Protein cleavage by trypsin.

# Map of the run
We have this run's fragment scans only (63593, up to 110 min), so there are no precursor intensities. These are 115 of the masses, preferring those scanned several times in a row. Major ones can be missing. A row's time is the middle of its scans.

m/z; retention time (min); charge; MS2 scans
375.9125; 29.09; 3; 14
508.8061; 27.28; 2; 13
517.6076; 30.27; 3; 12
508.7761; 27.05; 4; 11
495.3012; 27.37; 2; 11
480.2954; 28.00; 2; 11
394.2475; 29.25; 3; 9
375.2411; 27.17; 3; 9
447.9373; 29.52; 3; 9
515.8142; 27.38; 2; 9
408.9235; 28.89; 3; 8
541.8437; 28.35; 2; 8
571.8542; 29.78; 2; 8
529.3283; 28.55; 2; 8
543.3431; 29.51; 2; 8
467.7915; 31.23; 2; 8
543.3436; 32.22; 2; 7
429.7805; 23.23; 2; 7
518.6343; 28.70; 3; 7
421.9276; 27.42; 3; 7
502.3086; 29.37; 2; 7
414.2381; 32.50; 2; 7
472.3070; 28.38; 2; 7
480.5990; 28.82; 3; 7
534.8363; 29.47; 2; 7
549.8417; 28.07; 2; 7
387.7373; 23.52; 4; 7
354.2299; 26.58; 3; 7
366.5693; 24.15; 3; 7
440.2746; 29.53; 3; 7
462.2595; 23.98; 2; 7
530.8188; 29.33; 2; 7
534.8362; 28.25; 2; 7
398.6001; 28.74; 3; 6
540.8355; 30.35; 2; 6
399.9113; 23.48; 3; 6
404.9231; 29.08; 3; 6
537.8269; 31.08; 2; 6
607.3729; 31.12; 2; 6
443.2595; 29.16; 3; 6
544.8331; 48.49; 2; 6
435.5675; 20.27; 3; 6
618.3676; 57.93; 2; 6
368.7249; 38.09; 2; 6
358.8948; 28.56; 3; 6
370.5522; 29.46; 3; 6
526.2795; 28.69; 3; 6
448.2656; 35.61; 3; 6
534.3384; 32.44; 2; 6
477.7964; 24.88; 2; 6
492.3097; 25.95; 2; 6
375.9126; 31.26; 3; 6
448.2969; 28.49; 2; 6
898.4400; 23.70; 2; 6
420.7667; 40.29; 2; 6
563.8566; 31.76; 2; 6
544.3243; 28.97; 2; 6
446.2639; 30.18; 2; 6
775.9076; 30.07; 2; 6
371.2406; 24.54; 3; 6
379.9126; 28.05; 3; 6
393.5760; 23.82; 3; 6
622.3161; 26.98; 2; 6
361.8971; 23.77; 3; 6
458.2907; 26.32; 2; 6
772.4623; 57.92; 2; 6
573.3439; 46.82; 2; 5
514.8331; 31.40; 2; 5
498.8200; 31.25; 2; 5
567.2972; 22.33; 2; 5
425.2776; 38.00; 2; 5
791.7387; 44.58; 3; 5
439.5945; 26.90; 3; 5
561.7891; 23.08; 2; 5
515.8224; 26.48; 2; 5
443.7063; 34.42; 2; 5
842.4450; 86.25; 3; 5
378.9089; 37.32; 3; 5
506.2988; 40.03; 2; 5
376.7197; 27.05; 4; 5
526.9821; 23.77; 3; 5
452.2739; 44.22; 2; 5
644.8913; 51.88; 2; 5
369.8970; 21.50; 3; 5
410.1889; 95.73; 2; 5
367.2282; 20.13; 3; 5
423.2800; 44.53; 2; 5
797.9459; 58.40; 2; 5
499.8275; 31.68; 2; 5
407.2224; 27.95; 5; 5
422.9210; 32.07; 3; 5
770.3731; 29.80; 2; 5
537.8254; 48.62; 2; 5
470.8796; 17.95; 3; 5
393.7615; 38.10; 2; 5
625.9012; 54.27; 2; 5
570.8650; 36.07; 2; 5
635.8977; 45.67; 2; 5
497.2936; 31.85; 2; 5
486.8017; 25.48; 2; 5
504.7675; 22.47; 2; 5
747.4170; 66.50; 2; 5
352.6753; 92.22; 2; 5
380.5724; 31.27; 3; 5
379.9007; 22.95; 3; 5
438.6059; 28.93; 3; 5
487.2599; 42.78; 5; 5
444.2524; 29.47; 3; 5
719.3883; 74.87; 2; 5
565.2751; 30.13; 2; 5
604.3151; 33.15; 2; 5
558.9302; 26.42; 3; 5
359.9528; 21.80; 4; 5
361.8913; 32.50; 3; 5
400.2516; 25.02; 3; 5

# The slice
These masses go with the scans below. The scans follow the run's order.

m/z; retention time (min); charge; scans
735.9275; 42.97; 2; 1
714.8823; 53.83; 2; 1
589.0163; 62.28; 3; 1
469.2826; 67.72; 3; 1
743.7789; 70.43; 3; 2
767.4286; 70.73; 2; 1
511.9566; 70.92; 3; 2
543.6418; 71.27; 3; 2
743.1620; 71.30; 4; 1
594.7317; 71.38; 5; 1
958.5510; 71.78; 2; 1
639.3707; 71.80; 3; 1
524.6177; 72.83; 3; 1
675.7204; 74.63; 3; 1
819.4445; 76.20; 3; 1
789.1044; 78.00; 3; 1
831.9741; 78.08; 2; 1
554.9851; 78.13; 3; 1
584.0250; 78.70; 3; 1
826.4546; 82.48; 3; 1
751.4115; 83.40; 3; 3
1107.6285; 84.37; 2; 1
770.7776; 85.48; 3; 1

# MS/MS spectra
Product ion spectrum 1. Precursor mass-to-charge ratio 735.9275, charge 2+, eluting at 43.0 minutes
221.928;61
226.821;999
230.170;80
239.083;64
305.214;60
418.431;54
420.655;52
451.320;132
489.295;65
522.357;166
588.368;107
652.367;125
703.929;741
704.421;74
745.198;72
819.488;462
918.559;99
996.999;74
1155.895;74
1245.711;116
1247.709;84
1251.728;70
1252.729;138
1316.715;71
Fragment ions:
ion	m/z
y1+	451.32
y2+	522.36
y5+	819.49
y6+	918.56
b3+	652.37
y4-H2O+	704.42
b3-CH4SO+	588.37
precursor-CH4SO++	703.93
cleaved tag	305.21
Candidate: [+304.2071]-M[+15.9949]TVPAEAK[+304.2071]
Confidence: 99%

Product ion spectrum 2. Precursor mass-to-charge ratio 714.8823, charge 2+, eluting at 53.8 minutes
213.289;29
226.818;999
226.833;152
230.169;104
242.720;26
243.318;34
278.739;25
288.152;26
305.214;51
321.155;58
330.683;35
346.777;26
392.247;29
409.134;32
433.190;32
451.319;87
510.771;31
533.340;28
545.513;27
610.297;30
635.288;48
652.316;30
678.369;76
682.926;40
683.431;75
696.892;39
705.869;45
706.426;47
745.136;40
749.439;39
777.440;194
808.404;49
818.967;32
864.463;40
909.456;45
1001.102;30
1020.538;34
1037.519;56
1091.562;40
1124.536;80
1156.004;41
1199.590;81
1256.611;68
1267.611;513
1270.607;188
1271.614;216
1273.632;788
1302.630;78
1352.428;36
Fragment ions:
ion	m/z
y5+	652.32
y7+	808.40
y8+	909.46
y9+	1037.52
b1+	392.25
b4+	678.37
b5+	777.44
b7+	1020.54
b8+	1091.56
y2-NH3+	321.16
y5-NH3+	635.29
a5+	749.44
precursor-H2O++	705.87
cleaved tag	305.21
Candidate: [+304.2071]-SQTGVWGAYR
Confidence: 90%

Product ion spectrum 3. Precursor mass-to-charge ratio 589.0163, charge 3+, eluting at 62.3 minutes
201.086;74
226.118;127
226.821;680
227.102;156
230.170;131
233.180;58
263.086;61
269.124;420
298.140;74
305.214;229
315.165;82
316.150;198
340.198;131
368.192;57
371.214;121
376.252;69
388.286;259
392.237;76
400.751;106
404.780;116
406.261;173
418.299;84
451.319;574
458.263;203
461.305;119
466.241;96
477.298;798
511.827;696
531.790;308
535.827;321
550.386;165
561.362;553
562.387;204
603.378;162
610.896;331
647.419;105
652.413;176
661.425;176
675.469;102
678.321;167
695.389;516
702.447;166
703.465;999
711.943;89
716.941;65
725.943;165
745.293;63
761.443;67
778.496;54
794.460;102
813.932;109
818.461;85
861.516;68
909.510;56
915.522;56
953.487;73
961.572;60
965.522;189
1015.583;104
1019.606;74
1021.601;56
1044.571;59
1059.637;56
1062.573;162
Fragment ions:
ion	m/z
y2+	263.09
y3+	695.39
y4+	794.46
y6+	965.52
y7+	1062.57
y7++	531.79
b1+	406.26
b2+	477.30
b4+	703.47
y7-H2O+	1044.57
a3+	562.39
a4+	675.47
internal PGN	269.12
internal PGNV	368.19
internal NVK[+304.2071]D	761.44
internal PGNVK[+304.2071]D	915.52
cleaved tag	305.21
Candidate: [+304.2071]-TAIIPGNVK[+304.2071]DE
Confidence: 99%

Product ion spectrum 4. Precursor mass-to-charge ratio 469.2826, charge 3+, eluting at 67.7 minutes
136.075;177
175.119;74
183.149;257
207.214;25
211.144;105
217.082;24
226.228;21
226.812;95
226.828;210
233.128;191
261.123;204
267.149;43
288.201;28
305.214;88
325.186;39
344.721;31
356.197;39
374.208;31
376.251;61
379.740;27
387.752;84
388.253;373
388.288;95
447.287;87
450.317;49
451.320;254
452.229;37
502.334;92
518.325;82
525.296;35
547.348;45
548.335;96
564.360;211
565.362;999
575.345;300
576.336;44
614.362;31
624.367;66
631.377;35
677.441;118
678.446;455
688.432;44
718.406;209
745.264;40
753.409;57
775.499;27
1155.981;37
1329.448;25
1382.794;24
Fragment ions:
ion	m/z
y1+	175.12
y2+	288.20
y4+	502.33
y5+	631.38
y6+	718.41
b1+	376.25
b2+	447.29
b3+	518.33
b4+	575.35
b5+	688.43
a4+	547.35
cleaved tag	305.21
Candidate: [+304.2071]-AAAGISETLLR
Confidence: 99%

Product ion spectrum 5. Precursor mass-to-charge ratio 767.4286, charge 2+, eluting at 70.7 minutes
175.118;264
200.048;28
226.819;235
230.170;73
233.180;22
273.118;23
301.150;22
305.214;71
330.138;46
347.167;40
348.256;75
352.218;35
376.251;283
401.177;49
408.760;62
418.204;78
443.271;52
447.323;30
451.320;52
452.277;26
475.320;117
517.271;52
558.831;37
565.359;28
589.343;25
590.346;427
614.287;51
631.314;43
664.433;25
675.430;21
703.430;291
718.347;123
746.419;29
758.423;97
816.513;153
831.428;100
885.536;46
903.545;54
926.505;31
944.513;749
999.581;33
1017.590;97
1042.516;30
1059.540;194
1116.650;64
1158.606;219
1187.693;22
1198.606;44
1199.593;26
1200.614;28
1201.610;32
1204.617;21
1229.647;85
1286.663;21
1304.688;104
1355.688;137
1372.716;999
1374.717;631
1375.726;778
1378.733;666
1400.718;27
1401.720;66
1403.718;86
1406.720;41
Fragment ions:
ion	m/z
y1+	175.12
y3+	347.17
y4+	418.20
y5+	517.27
y6+	631.31
y7+	718.35
y8+	831.43
y9+	944.51
y10+	1059.54
y11+	1158.61
b1+	376.25
b2+	475.32
b3+	590.35
b4+	703.43
b5+	816.51
b6+	903.55
b7+	1017.59
b8+	1116.65
b9+	1187.69
y2-NH3+	273.12
y3-NH3+	330.14
y4-NH3+	401.18
y6-NH3+	614.29
y9-H2O+	926.51
y10-NH3+	1042.52
b6-H2O+	885.54
b7-H2O+	999.58
a1+	348.26
a2+	447.32
a4+	675.43
precursor-H2O++	758.42
internal SNV	301.15
cleaved tag	305.21
Candidate: [+304.2071]-AVDLISNVAGDR
Confidence: 99%

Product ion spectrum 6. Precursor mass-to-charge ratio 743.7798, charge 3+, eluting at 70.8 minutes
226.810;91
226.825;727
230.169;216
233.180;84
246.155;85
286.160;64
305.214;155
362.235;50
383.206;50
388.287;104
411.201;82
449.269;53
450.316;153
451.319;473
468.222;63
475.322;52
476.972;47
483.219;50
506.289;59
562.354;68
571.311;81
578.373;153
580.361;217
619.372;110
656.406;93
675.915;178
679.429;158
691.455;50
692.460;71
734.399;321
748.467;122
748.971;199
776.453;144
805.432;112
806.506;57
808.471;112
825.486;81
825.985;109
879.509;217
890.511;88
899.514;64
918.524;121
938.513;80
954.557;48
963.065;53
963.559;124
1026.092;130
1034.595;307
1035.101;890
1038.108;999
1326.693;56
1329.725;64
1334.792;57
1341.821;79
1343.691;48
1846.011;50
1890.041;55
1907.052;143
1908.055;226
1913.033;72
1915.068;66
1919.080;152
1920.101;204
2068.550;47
Fragment ions:
ion	m/z
y1+	451.32
y2+	580.36
y3+	679.43
y4+	808.47
y5+	879.51
y6++	656.41
y8++	748.47
b1+	362.24
b2+	449.27
b3+	506.29
b4+	619.37
b5+	734.40
b6+	805.43
b7+	918.52
b8++	675.92
b11++	825.49
y2-H2O+	562.35
cleaved tag	305.21
y8++ iso1	748.97
b11++ iso1	825.99
Candidate: [+304.2071]-GSGIDALK[+304.2071]AEVQ[+0.9840]K[+304.2071]
Confidence: 99%

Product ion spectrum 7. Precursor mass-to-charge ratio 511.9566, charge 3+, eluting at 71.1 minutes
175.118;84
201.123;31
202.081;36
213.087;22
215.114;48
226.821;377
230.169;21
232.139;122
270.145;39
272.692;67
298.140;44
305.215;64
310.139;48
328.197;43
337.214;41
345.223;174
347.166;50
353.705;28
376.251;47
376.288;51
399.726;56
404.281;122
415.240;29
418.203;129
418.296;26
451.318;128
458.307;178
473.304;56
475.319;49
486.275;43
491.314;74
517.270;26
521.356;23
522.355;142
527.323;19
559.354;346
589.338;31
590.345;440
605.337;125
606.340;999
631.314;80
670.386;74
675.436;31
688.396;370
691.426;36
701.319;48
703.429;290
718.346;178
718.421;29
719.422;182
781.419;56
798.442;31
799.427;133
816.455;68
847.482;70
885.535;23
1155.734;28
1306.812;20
Same neutral mass as scan 5, at another charge and at about the same time. The peaks in common include that scan's b3+, b4+, y1+, y3+, y4+, y5+, y6+ and y7+.
Fragment ions:
ion	m/z
y1+	175.12
y3+	347.17
y4+	418.20
y5+	517.27
y6+	631.31
y7+	718.35
b1+	376.25
b2+	475.32
b3+	590.35
b4+	703.43
y7-NH3+	701.32
b6-H2O+	885.54
a4+	675.44
cleaved tag	305.22
Candidate: [+304.2071]-AVDLISNVAGDR
Confidence: 95%

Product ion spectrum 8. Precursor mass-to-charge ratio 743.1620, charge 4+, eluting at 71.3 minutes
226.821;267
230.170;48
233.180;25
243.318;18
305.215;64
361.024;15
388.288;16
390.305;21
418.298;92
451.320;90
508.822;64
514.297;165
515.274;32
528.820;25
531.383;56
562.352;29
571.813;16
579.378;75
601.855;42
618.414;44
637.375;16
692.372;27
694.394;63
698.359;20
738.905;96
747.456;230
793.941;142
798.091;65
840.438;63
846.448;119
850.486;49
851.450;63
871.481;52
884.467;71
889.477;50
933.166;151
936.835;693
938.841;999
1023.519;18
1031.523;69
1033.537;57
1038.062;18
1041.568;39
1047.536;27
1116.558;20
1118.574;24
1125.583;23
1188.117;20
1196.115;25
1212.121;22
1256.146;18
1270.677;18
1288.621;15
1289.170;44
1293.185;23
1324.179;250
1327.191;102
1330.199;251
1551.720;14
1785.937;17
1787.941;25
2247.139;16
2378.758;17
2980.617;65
Fragment ions:
ion	m/z
y1+	451.32
y2+	579.38
y4+	871.48
y5++	514.30
y6++	571.81
y7+	1270.68
y8++	692.37
y12++	884.47
y19+++	851.45
b1+	418.30
b2+	531.38
b3+	618.41
b4+	747.46
b6++	508.82
b8++	601.86
b9++	637.38
b10++	694.39
b12++	793.94
b13++	850.49
b19+++	840.44
y2-NH3+	562.35
y6-NH3+	1125.58
b7-NH3++	528.82
b16-NH3++	1041.57
a1+	390.31
precursor-NH3++++	738.91
cleaved tag	305.22
Candidate: [+304.2071]-IISELRGEANAQLQDRYEQK[+304.2071]
Confidence: 99%

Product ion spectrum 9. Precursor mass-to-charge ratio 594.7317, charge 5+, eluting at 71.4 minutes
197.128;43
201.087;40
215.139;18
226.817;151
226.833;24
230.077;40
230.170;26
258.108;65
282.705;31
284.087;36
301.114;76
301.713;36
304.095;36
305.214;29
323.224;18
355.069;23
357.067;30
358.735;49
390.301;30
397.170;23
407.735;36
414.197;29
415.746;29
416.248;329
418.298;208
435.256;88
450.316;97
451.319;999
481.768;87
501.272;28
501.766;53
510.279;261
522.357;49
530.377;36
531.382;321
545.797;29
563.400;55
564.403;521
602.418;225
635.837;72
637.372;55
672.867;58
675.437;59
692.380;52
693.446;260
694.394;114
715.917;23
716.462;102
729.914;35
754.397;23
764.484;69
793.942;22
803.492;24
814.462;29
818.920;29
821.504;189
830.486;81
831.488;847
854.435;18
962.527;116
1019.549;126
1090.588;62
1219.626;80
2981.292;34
Same neutral mass as scan 8, at another charge and at about the same time. Shared peaks include that scan's b1+, b2+, b9++, b10++, b12++, y1+ and y8++.
Fragment ions:
ion	m/z
y1+	451.32
y7++	635.84
y8++	692.38
b1+	418.30
b2+	531.38
b9++	637.37
b10++	694.39
b11++	729.91
b12++	793.94
a1+	390.30
internal GEA	258.11
cleaved tag	305.21
Candidate: [+304.2071]-IISELRGEANAQLQDRYEQK[+304.2071]
Confidence: 90%

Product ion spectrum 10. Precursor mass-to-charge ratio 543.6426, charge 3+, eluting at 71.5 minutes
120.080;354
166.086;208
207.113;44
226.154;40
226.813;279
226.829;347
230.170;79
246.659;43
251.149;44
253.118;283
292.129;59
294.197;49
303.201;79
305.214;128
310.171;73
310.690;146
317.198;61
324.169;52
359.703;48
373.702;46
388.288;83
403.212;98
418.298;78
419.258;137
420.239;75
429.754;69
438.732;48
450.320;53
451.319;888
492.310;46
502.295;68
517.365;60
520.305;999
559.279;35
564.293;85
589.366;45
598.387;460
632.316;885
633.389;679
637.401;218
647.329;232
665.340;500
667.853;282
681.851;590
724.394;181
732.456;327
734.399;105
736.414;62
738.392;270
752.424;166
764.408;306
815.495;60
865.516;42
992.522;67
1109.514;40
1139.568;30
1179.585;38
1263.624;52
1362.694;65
Fragment ions:
ion	m/z
y1+	451.32
y2+	637.40
y3+	752.42
y4+	865.52
b1+	420.24
b3+	564.29
b4+	665.34
b5+	764.41
b7+	992.52
y2-NH3++	310.69
b4-H2O+	647.33
a5+	736.41
cleaved tag	305.21
Candidate: [+304.2071]-DSGTVLDWK[+304.2071]
Confidence: 99%

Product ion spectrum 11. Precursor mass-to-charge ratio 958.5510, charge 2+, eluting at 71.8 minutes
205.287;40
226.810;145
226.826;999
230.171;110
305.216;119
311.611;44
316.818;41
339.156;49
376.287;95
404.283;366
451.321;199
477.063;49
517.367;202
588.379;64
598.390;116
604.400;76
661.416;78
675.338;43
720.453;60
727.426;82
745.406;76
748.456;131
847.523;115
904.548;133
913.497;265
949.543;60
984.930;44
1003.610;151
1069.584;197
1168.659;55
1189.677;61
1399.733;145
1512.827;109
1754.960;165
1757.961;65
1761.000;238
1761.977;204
Fragment ions:
ion	m/z
y1+	451.32
y2+	598.39
y3+	727.43
y5+	913.50
y7+	1069.58
y8+	1168.66
y11+	1399.73
y12+	1512.83
b1+	404.28
b2+	517.37
b3+	604.40
b4+	661.42
b5+	748.46
b6+	847.52
b7+	904.55
b8+	1003.61
b10+	1189.68
a1+	376.29
precursor-H2O++	949.54
cleaved tag	305.22
Candidate: [+304.2071]-VISGSVGVGEEFK[+304.2071]
Confidence: 99%

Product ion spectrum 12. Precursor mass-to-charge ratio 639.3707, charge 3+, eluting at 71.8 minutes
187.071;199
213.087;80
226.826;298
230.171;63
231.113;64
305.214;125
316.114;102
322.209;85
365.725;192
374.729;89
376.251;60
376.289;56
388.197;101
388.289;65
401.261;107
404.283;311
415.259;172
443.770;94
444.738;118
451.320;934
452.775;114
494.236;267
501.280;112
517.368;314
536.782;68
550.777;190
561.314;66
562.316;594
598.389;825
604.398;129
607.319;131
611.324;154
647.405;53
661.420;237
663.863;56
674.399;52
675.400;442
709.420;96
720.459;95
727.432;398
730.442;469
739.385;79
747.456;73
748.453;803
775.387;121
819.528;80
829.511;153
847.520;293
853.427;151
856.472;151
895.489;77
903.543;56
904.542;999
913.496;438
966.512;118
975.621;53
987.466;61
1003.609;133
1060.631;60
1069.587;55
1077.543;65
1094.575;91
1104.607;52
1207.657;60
The same neutral mass as scan 11, in a different charge state and at about the same time. Shared peaks include scan 11's b6+, b7+, b8+, y1+, y2+, y3+, y5+ and y7+.
Fragment ions:
ion	m/z
y1+	451.32
y2+	598.39
y3+	727.43
y4+	856.47
y5+	913.50
y7+	1069.59
b1+	404.28
b2+	517.37
b3+	604.40
b4+	661.42
b5+	748.45
b6+	847.52
b7+	904.54
b8+	1003.61
b9+	1060.63
y3-H2O+	709.42
y5-H2O+	895.49
b5-H2O+	730.44
b6-H2O+	829.51
a1+	376.29
a5+	720.46
a6+	819.53
a8+	975.62
internal GE	187.07
internal GEE	316.11
cleaved tag	305.21
Candidate: [+304.2071]-VISGSVGVGEEFK[+304.2071]
Confidence: 99%
Likely also present: [+304.2071]-AGEIVPDPTRPGHEILLQLNQGEIHR [z=5] - b3+ 562.32, y5+ 611.32, b4+ 675.40, y6+ 739.39, y7+ 853.43, y8+ 966.51, y9+ 1094.58, y10+ 1207.66

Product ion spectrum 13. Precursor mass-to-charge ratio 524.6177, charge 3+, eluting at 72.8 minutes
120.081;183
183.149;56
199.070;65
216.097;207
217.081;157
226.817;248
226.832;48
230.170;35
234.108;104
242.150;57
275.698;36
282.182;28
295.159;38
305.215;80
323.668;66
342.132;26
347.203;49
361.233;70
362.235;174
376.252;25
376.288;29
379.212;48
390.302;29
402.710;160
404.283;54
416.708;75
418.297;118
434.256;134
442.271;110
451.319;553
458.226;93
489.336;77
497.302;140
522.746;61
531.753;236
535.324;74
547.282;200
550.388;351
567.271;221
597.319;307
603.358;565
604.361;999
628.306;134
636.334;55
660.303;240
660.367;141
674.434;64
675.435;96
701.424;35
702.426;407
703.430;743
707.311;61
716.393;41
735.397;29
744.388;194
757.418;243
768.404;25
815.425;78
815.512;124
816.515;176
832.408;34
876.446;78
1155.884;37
Fragment ions:
ion	m/z
y3+	347.20
y5+	547.28
y6+	660.37
y7+	757.42
y7++	379.21
b1+	434.26
b2+	597.32
b3+	744.39
b4+	815.43
a3+	716.39
imm(F)	120.08
cleaved tag	305.22
Candidate: [+304.2071]-EYFAPLAEATR
Confidence: 99%

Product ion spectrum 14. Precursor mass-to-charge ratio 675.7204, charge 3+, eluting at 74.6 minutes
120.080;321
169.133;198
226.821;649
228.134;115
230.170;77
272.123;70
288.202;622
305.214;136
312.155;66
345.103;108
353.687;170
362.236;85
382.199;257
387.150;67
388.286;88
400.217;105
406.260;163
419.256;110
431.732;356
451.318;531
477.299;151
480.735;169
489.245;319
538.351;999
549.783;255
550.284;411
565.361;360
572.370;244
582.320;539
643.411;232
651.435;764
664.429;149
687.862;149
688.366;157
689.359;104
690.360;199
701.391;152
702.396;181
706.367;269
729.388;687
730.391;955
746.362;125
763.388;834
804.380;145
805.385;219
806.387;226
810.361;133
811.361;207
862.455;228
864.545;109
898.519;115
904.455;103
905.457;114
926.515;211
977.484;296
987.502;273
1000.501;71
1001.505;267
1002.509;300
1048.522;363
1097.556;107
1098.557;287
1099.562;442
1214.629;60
Fragment ions:
ion	m/z
y1+	451.32
y2+	538.35
y3+	651.44
y5+	864.55
b1+	406.26
b2+	477.30
b4+	706.37
b5+	763.39
b6+	862.46
b7+	977.48
b8+	1048.52
b5-NH3+	746.36
internal DGV	272.12
internal DGVD	387.15
cleaved tag	305.21
Candidate: [+304.2071]-TANDGVDALNVLSK[+304.2071]
Confidence: 99%
Likely also present: [+304.2071]-GGYFPVPPVDSAQDIR [z=3] - y2+ 288.20, b2+ 419.26, b3+ 582.32, y6+ 689.36, b4+ 729.39, y7+ 804.38, y9+ 1000.50, y10+ 1097.56

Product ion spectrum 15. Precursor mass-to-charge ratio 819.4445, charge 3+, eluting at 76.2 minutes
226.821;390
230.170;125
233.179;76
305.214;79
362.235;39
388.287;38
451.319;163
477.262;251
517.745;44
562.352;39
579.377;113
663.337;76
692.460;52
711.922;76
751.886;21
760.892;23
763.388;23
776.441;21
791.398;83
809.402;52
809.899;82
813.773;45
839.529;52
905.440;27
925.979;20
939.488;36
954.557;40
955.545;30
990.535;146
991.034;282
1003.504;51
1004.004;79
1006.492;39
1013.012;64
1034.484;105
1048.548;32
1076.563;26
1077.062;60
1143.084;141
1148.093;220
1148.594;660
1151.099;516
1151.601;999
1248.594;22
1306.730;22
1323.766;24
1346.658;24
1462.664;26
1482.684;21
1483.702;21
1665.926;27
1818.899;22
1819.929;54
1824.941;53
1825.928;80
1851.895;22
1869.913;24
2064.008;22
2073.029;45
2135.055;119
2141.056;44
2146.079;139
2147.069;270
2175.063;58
Fragment ions:
ion	m/z
y1+	451.32
y2+	579.38
y3+	692.46
y4+	839.53
y5+	954.56
y8+	1323.77
y9++	711.92
y10++	776.44
y11+	1665.93
y13++	990.54
b1+	362.24
b2+	477.26
b3+	663.34
b4+	791.40
b5+	905.44
b6+	1034.48
b9+	1346.66
b10++	751.89
b11++	809.40
b14++	1003.50
y2-NH3+	562.35
y8-NH3+	1306.73
a6+	1006.49
precursor-NH3+++	813.77
cleaved tag	305.21
b11++ iso1	809.90
y13++ iso1	991.03
b14++ iso1	1004.00
Candidate: [+304.2071]-GDWQNEVNVRDFIQK[+304.2071]
Confidence: 99%

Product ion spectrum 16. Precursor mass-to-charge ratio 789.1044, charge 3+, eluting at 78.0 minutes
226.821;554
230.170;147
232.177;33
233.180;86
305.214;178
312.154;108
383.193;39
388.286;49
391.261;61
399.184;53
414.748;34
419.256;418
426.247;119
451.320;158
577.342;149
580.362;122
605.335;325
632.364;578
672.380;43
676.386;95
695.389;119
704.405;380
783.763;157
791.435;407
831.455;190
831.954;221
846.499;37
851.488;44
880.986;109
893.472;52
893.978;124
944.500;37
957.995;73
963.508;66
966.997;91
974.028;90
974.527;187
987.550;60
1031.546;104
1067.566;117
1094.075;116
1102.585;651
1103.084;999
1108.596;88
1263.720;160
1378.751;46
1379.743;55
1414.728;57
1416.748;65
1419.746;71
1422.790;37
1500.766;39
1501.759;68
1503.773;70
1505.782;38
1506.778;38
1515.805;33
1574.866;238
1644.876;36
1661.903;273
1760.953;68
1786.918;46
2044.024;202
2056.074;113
Fragment ions:
ion	m/z
y1+	451.32
y2+	580.36
y3+	695.39
y4+	851.49
y4++	426.25
y8+	1263.72
y8++	632.36
y9+	1378.75
y11+	1574.87
y12+	1661.90
y12++	831.46
y13+	1760.95
y13++	880.99
y14++	974.03
b1+	419.26
b2+	605.34
b3+	704.41
b4+	791.44
b6+	987.55
b7+	1102.59
b13++	893.47
b14++	958.00
y5-NH3+	963.51
y12-NH3+	1644.88
a1+	391.26
a2+	577.34
internal PVD	312.15
internal PVDA	383.19
internal SPVD	399.18
cleaved tag	305.21
y12++ iso1	831.95
y14++ iso1	974.53
y9+ iso1	1379.74
Candidate: [+304.2071]-NWVSPVDAIVERDEK[+304.2071]
Confidence: 99%

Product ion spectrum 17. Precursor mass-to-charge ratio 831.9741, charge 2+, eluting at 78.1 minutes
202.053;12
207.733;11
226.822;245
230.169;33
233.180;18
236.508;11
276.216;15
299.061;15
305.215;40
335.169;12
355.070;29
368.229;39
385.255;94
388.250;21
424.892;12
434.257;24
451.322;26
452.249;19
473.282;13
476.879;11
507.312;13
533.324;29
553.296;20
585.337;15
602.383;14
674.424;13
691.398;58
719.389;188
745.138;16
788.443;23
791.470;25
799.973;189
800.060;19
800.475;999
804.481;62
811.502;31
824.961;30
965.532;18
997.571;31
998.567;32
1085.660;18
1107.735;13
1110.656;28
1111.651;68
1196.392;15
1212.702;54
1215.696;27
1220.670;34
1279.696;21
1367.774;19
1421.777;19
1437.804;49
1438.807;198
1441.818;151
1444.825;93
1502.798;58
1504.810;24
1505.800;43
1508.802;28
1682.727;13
Fragment ions:
ion	m/z
y3+	385.26
y5+	585.34
y7+	811.50
y9+	997.57
y10+	1110.66
b1+	452.25
b2+	553.30
b6+	965.53
y3-NH3+	368.23
b3-CH4SO+	602.38
b5-CH4SO+	788.44
b8-CH4SO+	1085.66
precursor-CH4SO++	799.97
cleaved tag	305.22
y9+ iso1	998.57
Candidate: [+304.2071]-M[+15.9949]TIGEIIAEPLR
Confidence: 90%

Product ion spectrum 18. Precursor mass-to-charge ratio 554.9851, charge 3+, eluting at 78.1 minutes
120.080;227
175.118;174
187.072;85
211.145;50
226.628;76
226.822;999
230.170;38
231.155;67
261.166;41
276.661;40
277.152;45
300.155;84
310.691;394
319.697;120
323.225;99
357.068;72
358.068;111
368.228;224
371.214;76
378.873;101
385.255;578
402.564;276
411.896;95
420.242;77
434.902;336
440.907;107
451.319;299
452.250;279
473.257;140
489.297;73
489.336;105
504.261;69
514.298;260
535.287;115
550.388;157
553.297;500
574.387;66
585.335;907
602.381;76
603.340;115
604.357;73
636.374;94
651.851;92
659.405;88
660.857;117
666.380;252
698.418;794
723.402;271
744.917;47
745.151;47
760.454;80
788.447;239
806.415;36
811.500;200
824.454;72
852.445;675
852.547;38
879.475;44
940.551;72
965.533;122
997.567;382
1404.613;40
The same neutral mass as scan 17, at another charge and at about the same time. The peaks in common include scan 17's b1+, b2+, b6+, y3+, y5+, y7+ and y9+.
Fragment ions:
ion	m/z
y1+	175.12
y3+	385.26
y4+	514.30
y5+	585.34
y6+	698.42
y7+	811.50
y8+	940.55
y9+	997.57
b1+	452.25
b2+	553.30
b3+	666.38
b4+	723.40
b5+	852.45
b6+	965.53
y3-NH3+	368.23
b2-CH4SO+	489.30
b2-H2O+	535.29
b3-CH4SO+	602.38
b4-CH4SO+	659.41
b5-CH4SO+	788.45
a5+	824.45
internal GE	187.07
internal PL	211.15
internal IGE	300.16
Candidate: [+304.2071]-M[+15.9949]TIGEIIAEPLR
Confidence: 99%

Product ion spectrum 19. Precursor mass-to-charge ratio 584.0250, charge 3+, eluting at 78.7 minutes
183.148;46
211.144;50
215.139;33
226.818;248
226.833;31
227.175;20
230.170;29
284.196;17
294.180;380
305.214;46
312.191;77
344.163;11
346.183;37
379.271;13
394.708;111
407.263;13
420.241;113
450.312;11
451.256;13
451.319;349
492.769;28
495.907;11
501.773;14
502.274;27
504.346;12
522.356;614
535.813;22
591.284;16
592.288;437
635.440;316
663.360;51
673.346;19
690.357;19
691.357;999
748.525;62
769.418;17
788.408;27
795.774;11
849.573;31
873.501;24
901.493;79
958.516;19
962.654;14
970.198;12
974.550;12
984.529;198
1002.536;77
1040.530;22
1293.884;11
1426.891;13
Fragment ions:
ion	m/z
y1+	451.32
y2+	522.36
y3+	635.44
y4+	748.53
y5+	849.57
y6+	962.65
b1+	420.24
b3+	592.29
b4+	691.36
b5+	788.41
b6+	901.49
b7+	1002.54
y2-H2O+	504.35
b4-H2O+	673.35
b7-H2O+	984.53
a4+	663.36
a6+	873.50
a7+	974.55
internal PL-CO	183.15
internal PL	211.14
internal LT	215.14
internal II	227.18
internal PLT-H2O	294.18
internal PLT	312.19
cleaved tag	305.21
Candidate: [+304.2071]-N[+0.9840]GDVPLTIIAK[+304.2071]
Confidence: 99%

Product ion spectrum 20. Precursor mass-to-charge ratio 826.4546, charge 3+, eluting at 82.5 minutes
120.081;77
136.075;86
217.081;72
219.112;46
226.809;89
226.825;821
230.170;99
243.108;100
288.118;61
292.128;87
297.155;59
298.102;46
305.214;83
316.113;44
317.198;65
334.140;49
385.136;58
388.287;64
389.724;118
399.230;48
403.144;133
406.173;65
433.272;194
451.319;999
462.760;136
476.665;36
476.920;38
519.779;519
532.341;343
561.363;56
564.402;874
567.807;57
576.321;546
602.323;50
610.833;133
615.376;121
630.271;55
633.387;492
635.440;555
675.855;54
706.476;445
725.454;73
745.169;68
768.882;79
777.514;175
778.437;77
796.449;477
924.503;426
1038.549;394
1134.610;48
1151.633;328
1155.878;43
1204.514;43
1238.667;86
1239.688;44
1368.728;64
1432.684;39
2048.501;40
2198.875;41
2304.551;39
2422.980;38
Fragment ions:
ion	m/z
y1+	451.32
y2+	564.40
y3+	635.44
y4+	706.48
y5+	777.51
y9+	1239.69
b1+	433.27
b2+	532.34
b3+	633.39
b4+	796.45
b5+	924.50
b6+	1038.55
b7+	1151.63
b8+	1238.67
b3-H2O+	615.38
b4-H2O+	778.44
b7-NH3+	1134.61
internal SE	217.08
internal FA	219.11
internal QN	243.11
internal SEA	288.12
internal YQ	292.13
internal EAD-H2O	298.10
internal EAD	316.11
internal ADF	334.14
internal SEAD	403.14
internal YQN	406.17
imm(F)	120.08
imm(Y)	136.08
cleaved tag	305.21
Candidate: [+304.2071]-QVTYQNLSEADFAAALK[+304.2071]
Confidence: 99%

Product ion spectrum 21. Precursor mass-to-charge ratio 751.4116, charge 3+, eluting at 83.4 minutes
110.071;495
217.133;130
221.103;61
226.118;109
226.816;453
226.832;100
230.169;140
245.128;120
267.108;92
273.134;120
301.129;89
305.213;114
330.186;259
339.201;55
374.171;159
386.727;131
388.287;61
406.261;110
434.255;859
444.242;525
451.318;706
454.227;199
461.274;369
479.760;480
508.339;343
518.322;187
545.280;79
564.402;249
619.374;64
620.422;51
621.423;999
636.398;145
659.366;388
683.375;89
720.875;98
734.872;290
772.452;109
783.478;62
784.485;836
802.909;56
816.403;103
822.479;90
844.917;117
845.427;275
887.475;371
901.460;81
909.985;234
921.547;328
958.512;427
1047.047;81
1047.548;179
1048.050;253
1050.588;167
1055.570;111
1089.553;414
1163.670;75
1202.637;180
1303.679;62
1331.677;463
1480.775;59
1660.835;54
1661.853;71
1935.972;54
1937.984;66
Fragment ions:
ion	m/z
y1+	451.32
y2+	564.40
y3+	621.42
y4+	784.49
y5+	921.55
y5++	461.27
y6+	1050.59
y7+	1163.67
y9++	683.38
y10+	1480.78
y13++	909.99
b1+	434.26
b3+	659.37
b4+	772.45
b5+	887.48
b6+	958.51
b7+	1089.55
b8+	1202.64
b9+	1331.68
b10++	734.87
b11++	816.40
b12++	844.92
b13++	901.46
a1+	406.26
a9+	1303.68
internal PQ	226.12
internal EH	267.11
internal HY-CO	273.13
internal HY	301.13
internal PQL	339.20
internal MLE	374.17
internal PQLD	454.23
imm(H)	110.07
cleaved tag	305.21
Candidate: [+304.2071]-EPQLDAMLEHYGIK[+304.2071]
Confidence: 99%

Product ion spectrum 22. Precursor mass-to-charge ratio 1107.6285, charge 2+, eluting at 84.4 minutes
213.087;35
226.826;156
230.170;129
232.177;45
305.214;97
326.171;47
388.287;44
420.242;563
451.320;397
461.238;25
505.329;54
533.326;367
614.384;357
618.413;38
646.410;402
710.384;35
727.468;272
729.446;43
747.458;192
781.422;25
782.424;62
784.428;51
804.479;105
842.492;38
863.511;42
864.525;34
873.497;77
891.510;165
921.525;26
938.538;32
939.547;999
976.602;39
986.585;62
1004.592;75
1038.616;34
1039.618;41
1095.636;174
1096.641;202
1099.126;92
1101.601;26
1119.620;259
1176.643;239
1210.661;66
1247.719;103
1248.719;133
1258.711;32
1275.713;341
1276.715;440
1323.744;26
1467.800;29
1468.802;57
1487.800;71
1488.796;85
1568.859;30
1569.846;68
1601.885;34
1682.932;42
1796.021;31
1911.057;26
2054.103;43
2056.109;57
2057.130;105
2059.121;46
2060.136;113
Fragment ions:
ion	m/z
y1+	451.32
y2+	614.38
y3+	727.47
y4+	842.49
y5+	939.55
y6+	1038.62
y7+	1095.64
y8+	1210.66
y9+	1323.74
y11+	1467.80
y12+	1568.86
b1+	420.24
b2+	533.33
b3+	646.41
b4+	747.46
b5+	804.48
b6+	891.51
b7+	1004.59
b8+	1119.62
b9+	1176.64
b10+	1275.71
b12+	1487.80
b4-H2O+	729.45
b6-H2O+	873.50
b7-H2O+	986.59
a2+	505.33
a3+	618.41
a6+	863.51
a7+	976.60
a10+	1247.72
precursor-NH3++	1099.13
internal PD	213.09
internal PDI	326.17
cleaved tag	305.21
y6+ iso1	1039.62
y7+ iso1	1096.64
a10+ iso1	1248.72
b10+ iso1	1276.72
b12+ iso1	1488.80
Candidate: [+304.2071]-DILTGSIDGVPDIYK[+304.2071]
Confidence: 99%

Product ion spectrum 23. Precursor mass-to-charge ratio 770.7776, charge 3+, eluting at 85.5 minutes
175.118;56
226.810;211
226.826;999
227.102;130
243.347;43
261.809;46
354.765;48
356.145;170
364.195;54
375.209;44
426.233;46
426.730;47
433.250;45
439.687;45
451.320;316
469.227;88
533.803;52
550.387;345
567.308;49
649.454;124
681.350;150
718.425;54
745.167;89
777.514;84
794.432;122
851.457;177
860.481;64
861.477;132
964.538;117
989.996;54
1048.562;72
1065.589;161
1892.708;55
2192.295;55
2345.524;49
Fragment ions:
ion	m/z
y1+	451.32
y2+	550.39
y3+	649.45
y4+	777.51
b2+	567.31
b3+	681.35
b4+	794.43
b5+	851.46
b6+	964.54
b7+	1065.59
b7-NH3+	1048.56
internal PEE	356.15
internal PEEL	469.23
Candidate: [+304.2071]-FDNIGLTPEELQVVK[+304.2071]
Confidence: 99%

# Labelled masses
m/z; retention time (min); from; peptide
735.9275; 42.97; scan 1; [+304.2071]-M[+15.9949]TVPAEAK[+304.2071]
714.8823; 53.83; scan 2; [+304.2071]-SQTGVWGAYR
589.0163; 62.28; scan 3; [+304.2071]-TAIIPGNVK[+304.2071]DE
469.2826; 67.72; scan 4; [+304.2071]-AAAGISETLLR
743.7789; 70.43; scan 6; [+304.2071]-GSGIDALK[+304.2071]AEVQ[+0.9840]K[+304.2071]
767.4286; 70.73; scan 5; [+304.2071]-AVDLISNVAGDR
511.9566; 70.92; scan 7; [+304.2071]-AVDLISNVAGDR
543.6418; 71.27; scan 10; [+304.2071]-DSGTVLDWK[+304.2071]
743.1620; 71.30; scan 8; [+304.2071]-IISELRGEANAQLQDRYEQK[+304.2071]
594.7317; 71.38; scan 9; [+304.2071]-IISELRGEANAQLQDRYEQK[+304.2071]
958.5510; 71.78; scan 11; [+304.2071]-VISGSVGVGEEFK[+304.2071]
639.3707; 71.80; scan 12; [+304.2071]-VISGSVGVGEEFK[+304.2071]
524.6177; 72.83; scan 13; [+304.2071]-EYFAPLAEATR
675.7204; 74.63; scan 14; [+304.2071]-TANDGVDALNVLSK[+304.2071]
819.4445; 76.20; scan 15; [+304.2071]-GDWQNEVNVRDFIQK[+304.2071]
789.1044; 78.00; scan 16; [+304.2071]-NWVSPVDAIVERDEK[+304.2071]
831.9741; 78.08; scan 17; [+304.2071]-M[+15.9949]TIGEIIAEPLR
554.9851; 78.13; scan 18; [+304.2071]-M[+15.9949]TIGEIIAEPLR
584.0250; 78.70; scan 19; [+304.2071]-N[+0.9840]GDVPLTIIAK[+304.2071]
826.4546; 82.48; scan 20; [+304.2071]-QVTYQNLSEADFAAALK[+304.2071]
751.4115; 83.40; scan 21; [+304.2071]-EPQLDAMLEHYGIK[+304.2071]
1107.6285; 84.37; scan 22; [+304.2071]-DILTGSIDGVPDIYK[+304.2071]
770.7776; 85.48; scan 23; [+304.2071]-FDNIGLTPEELQVVK[+304.2071]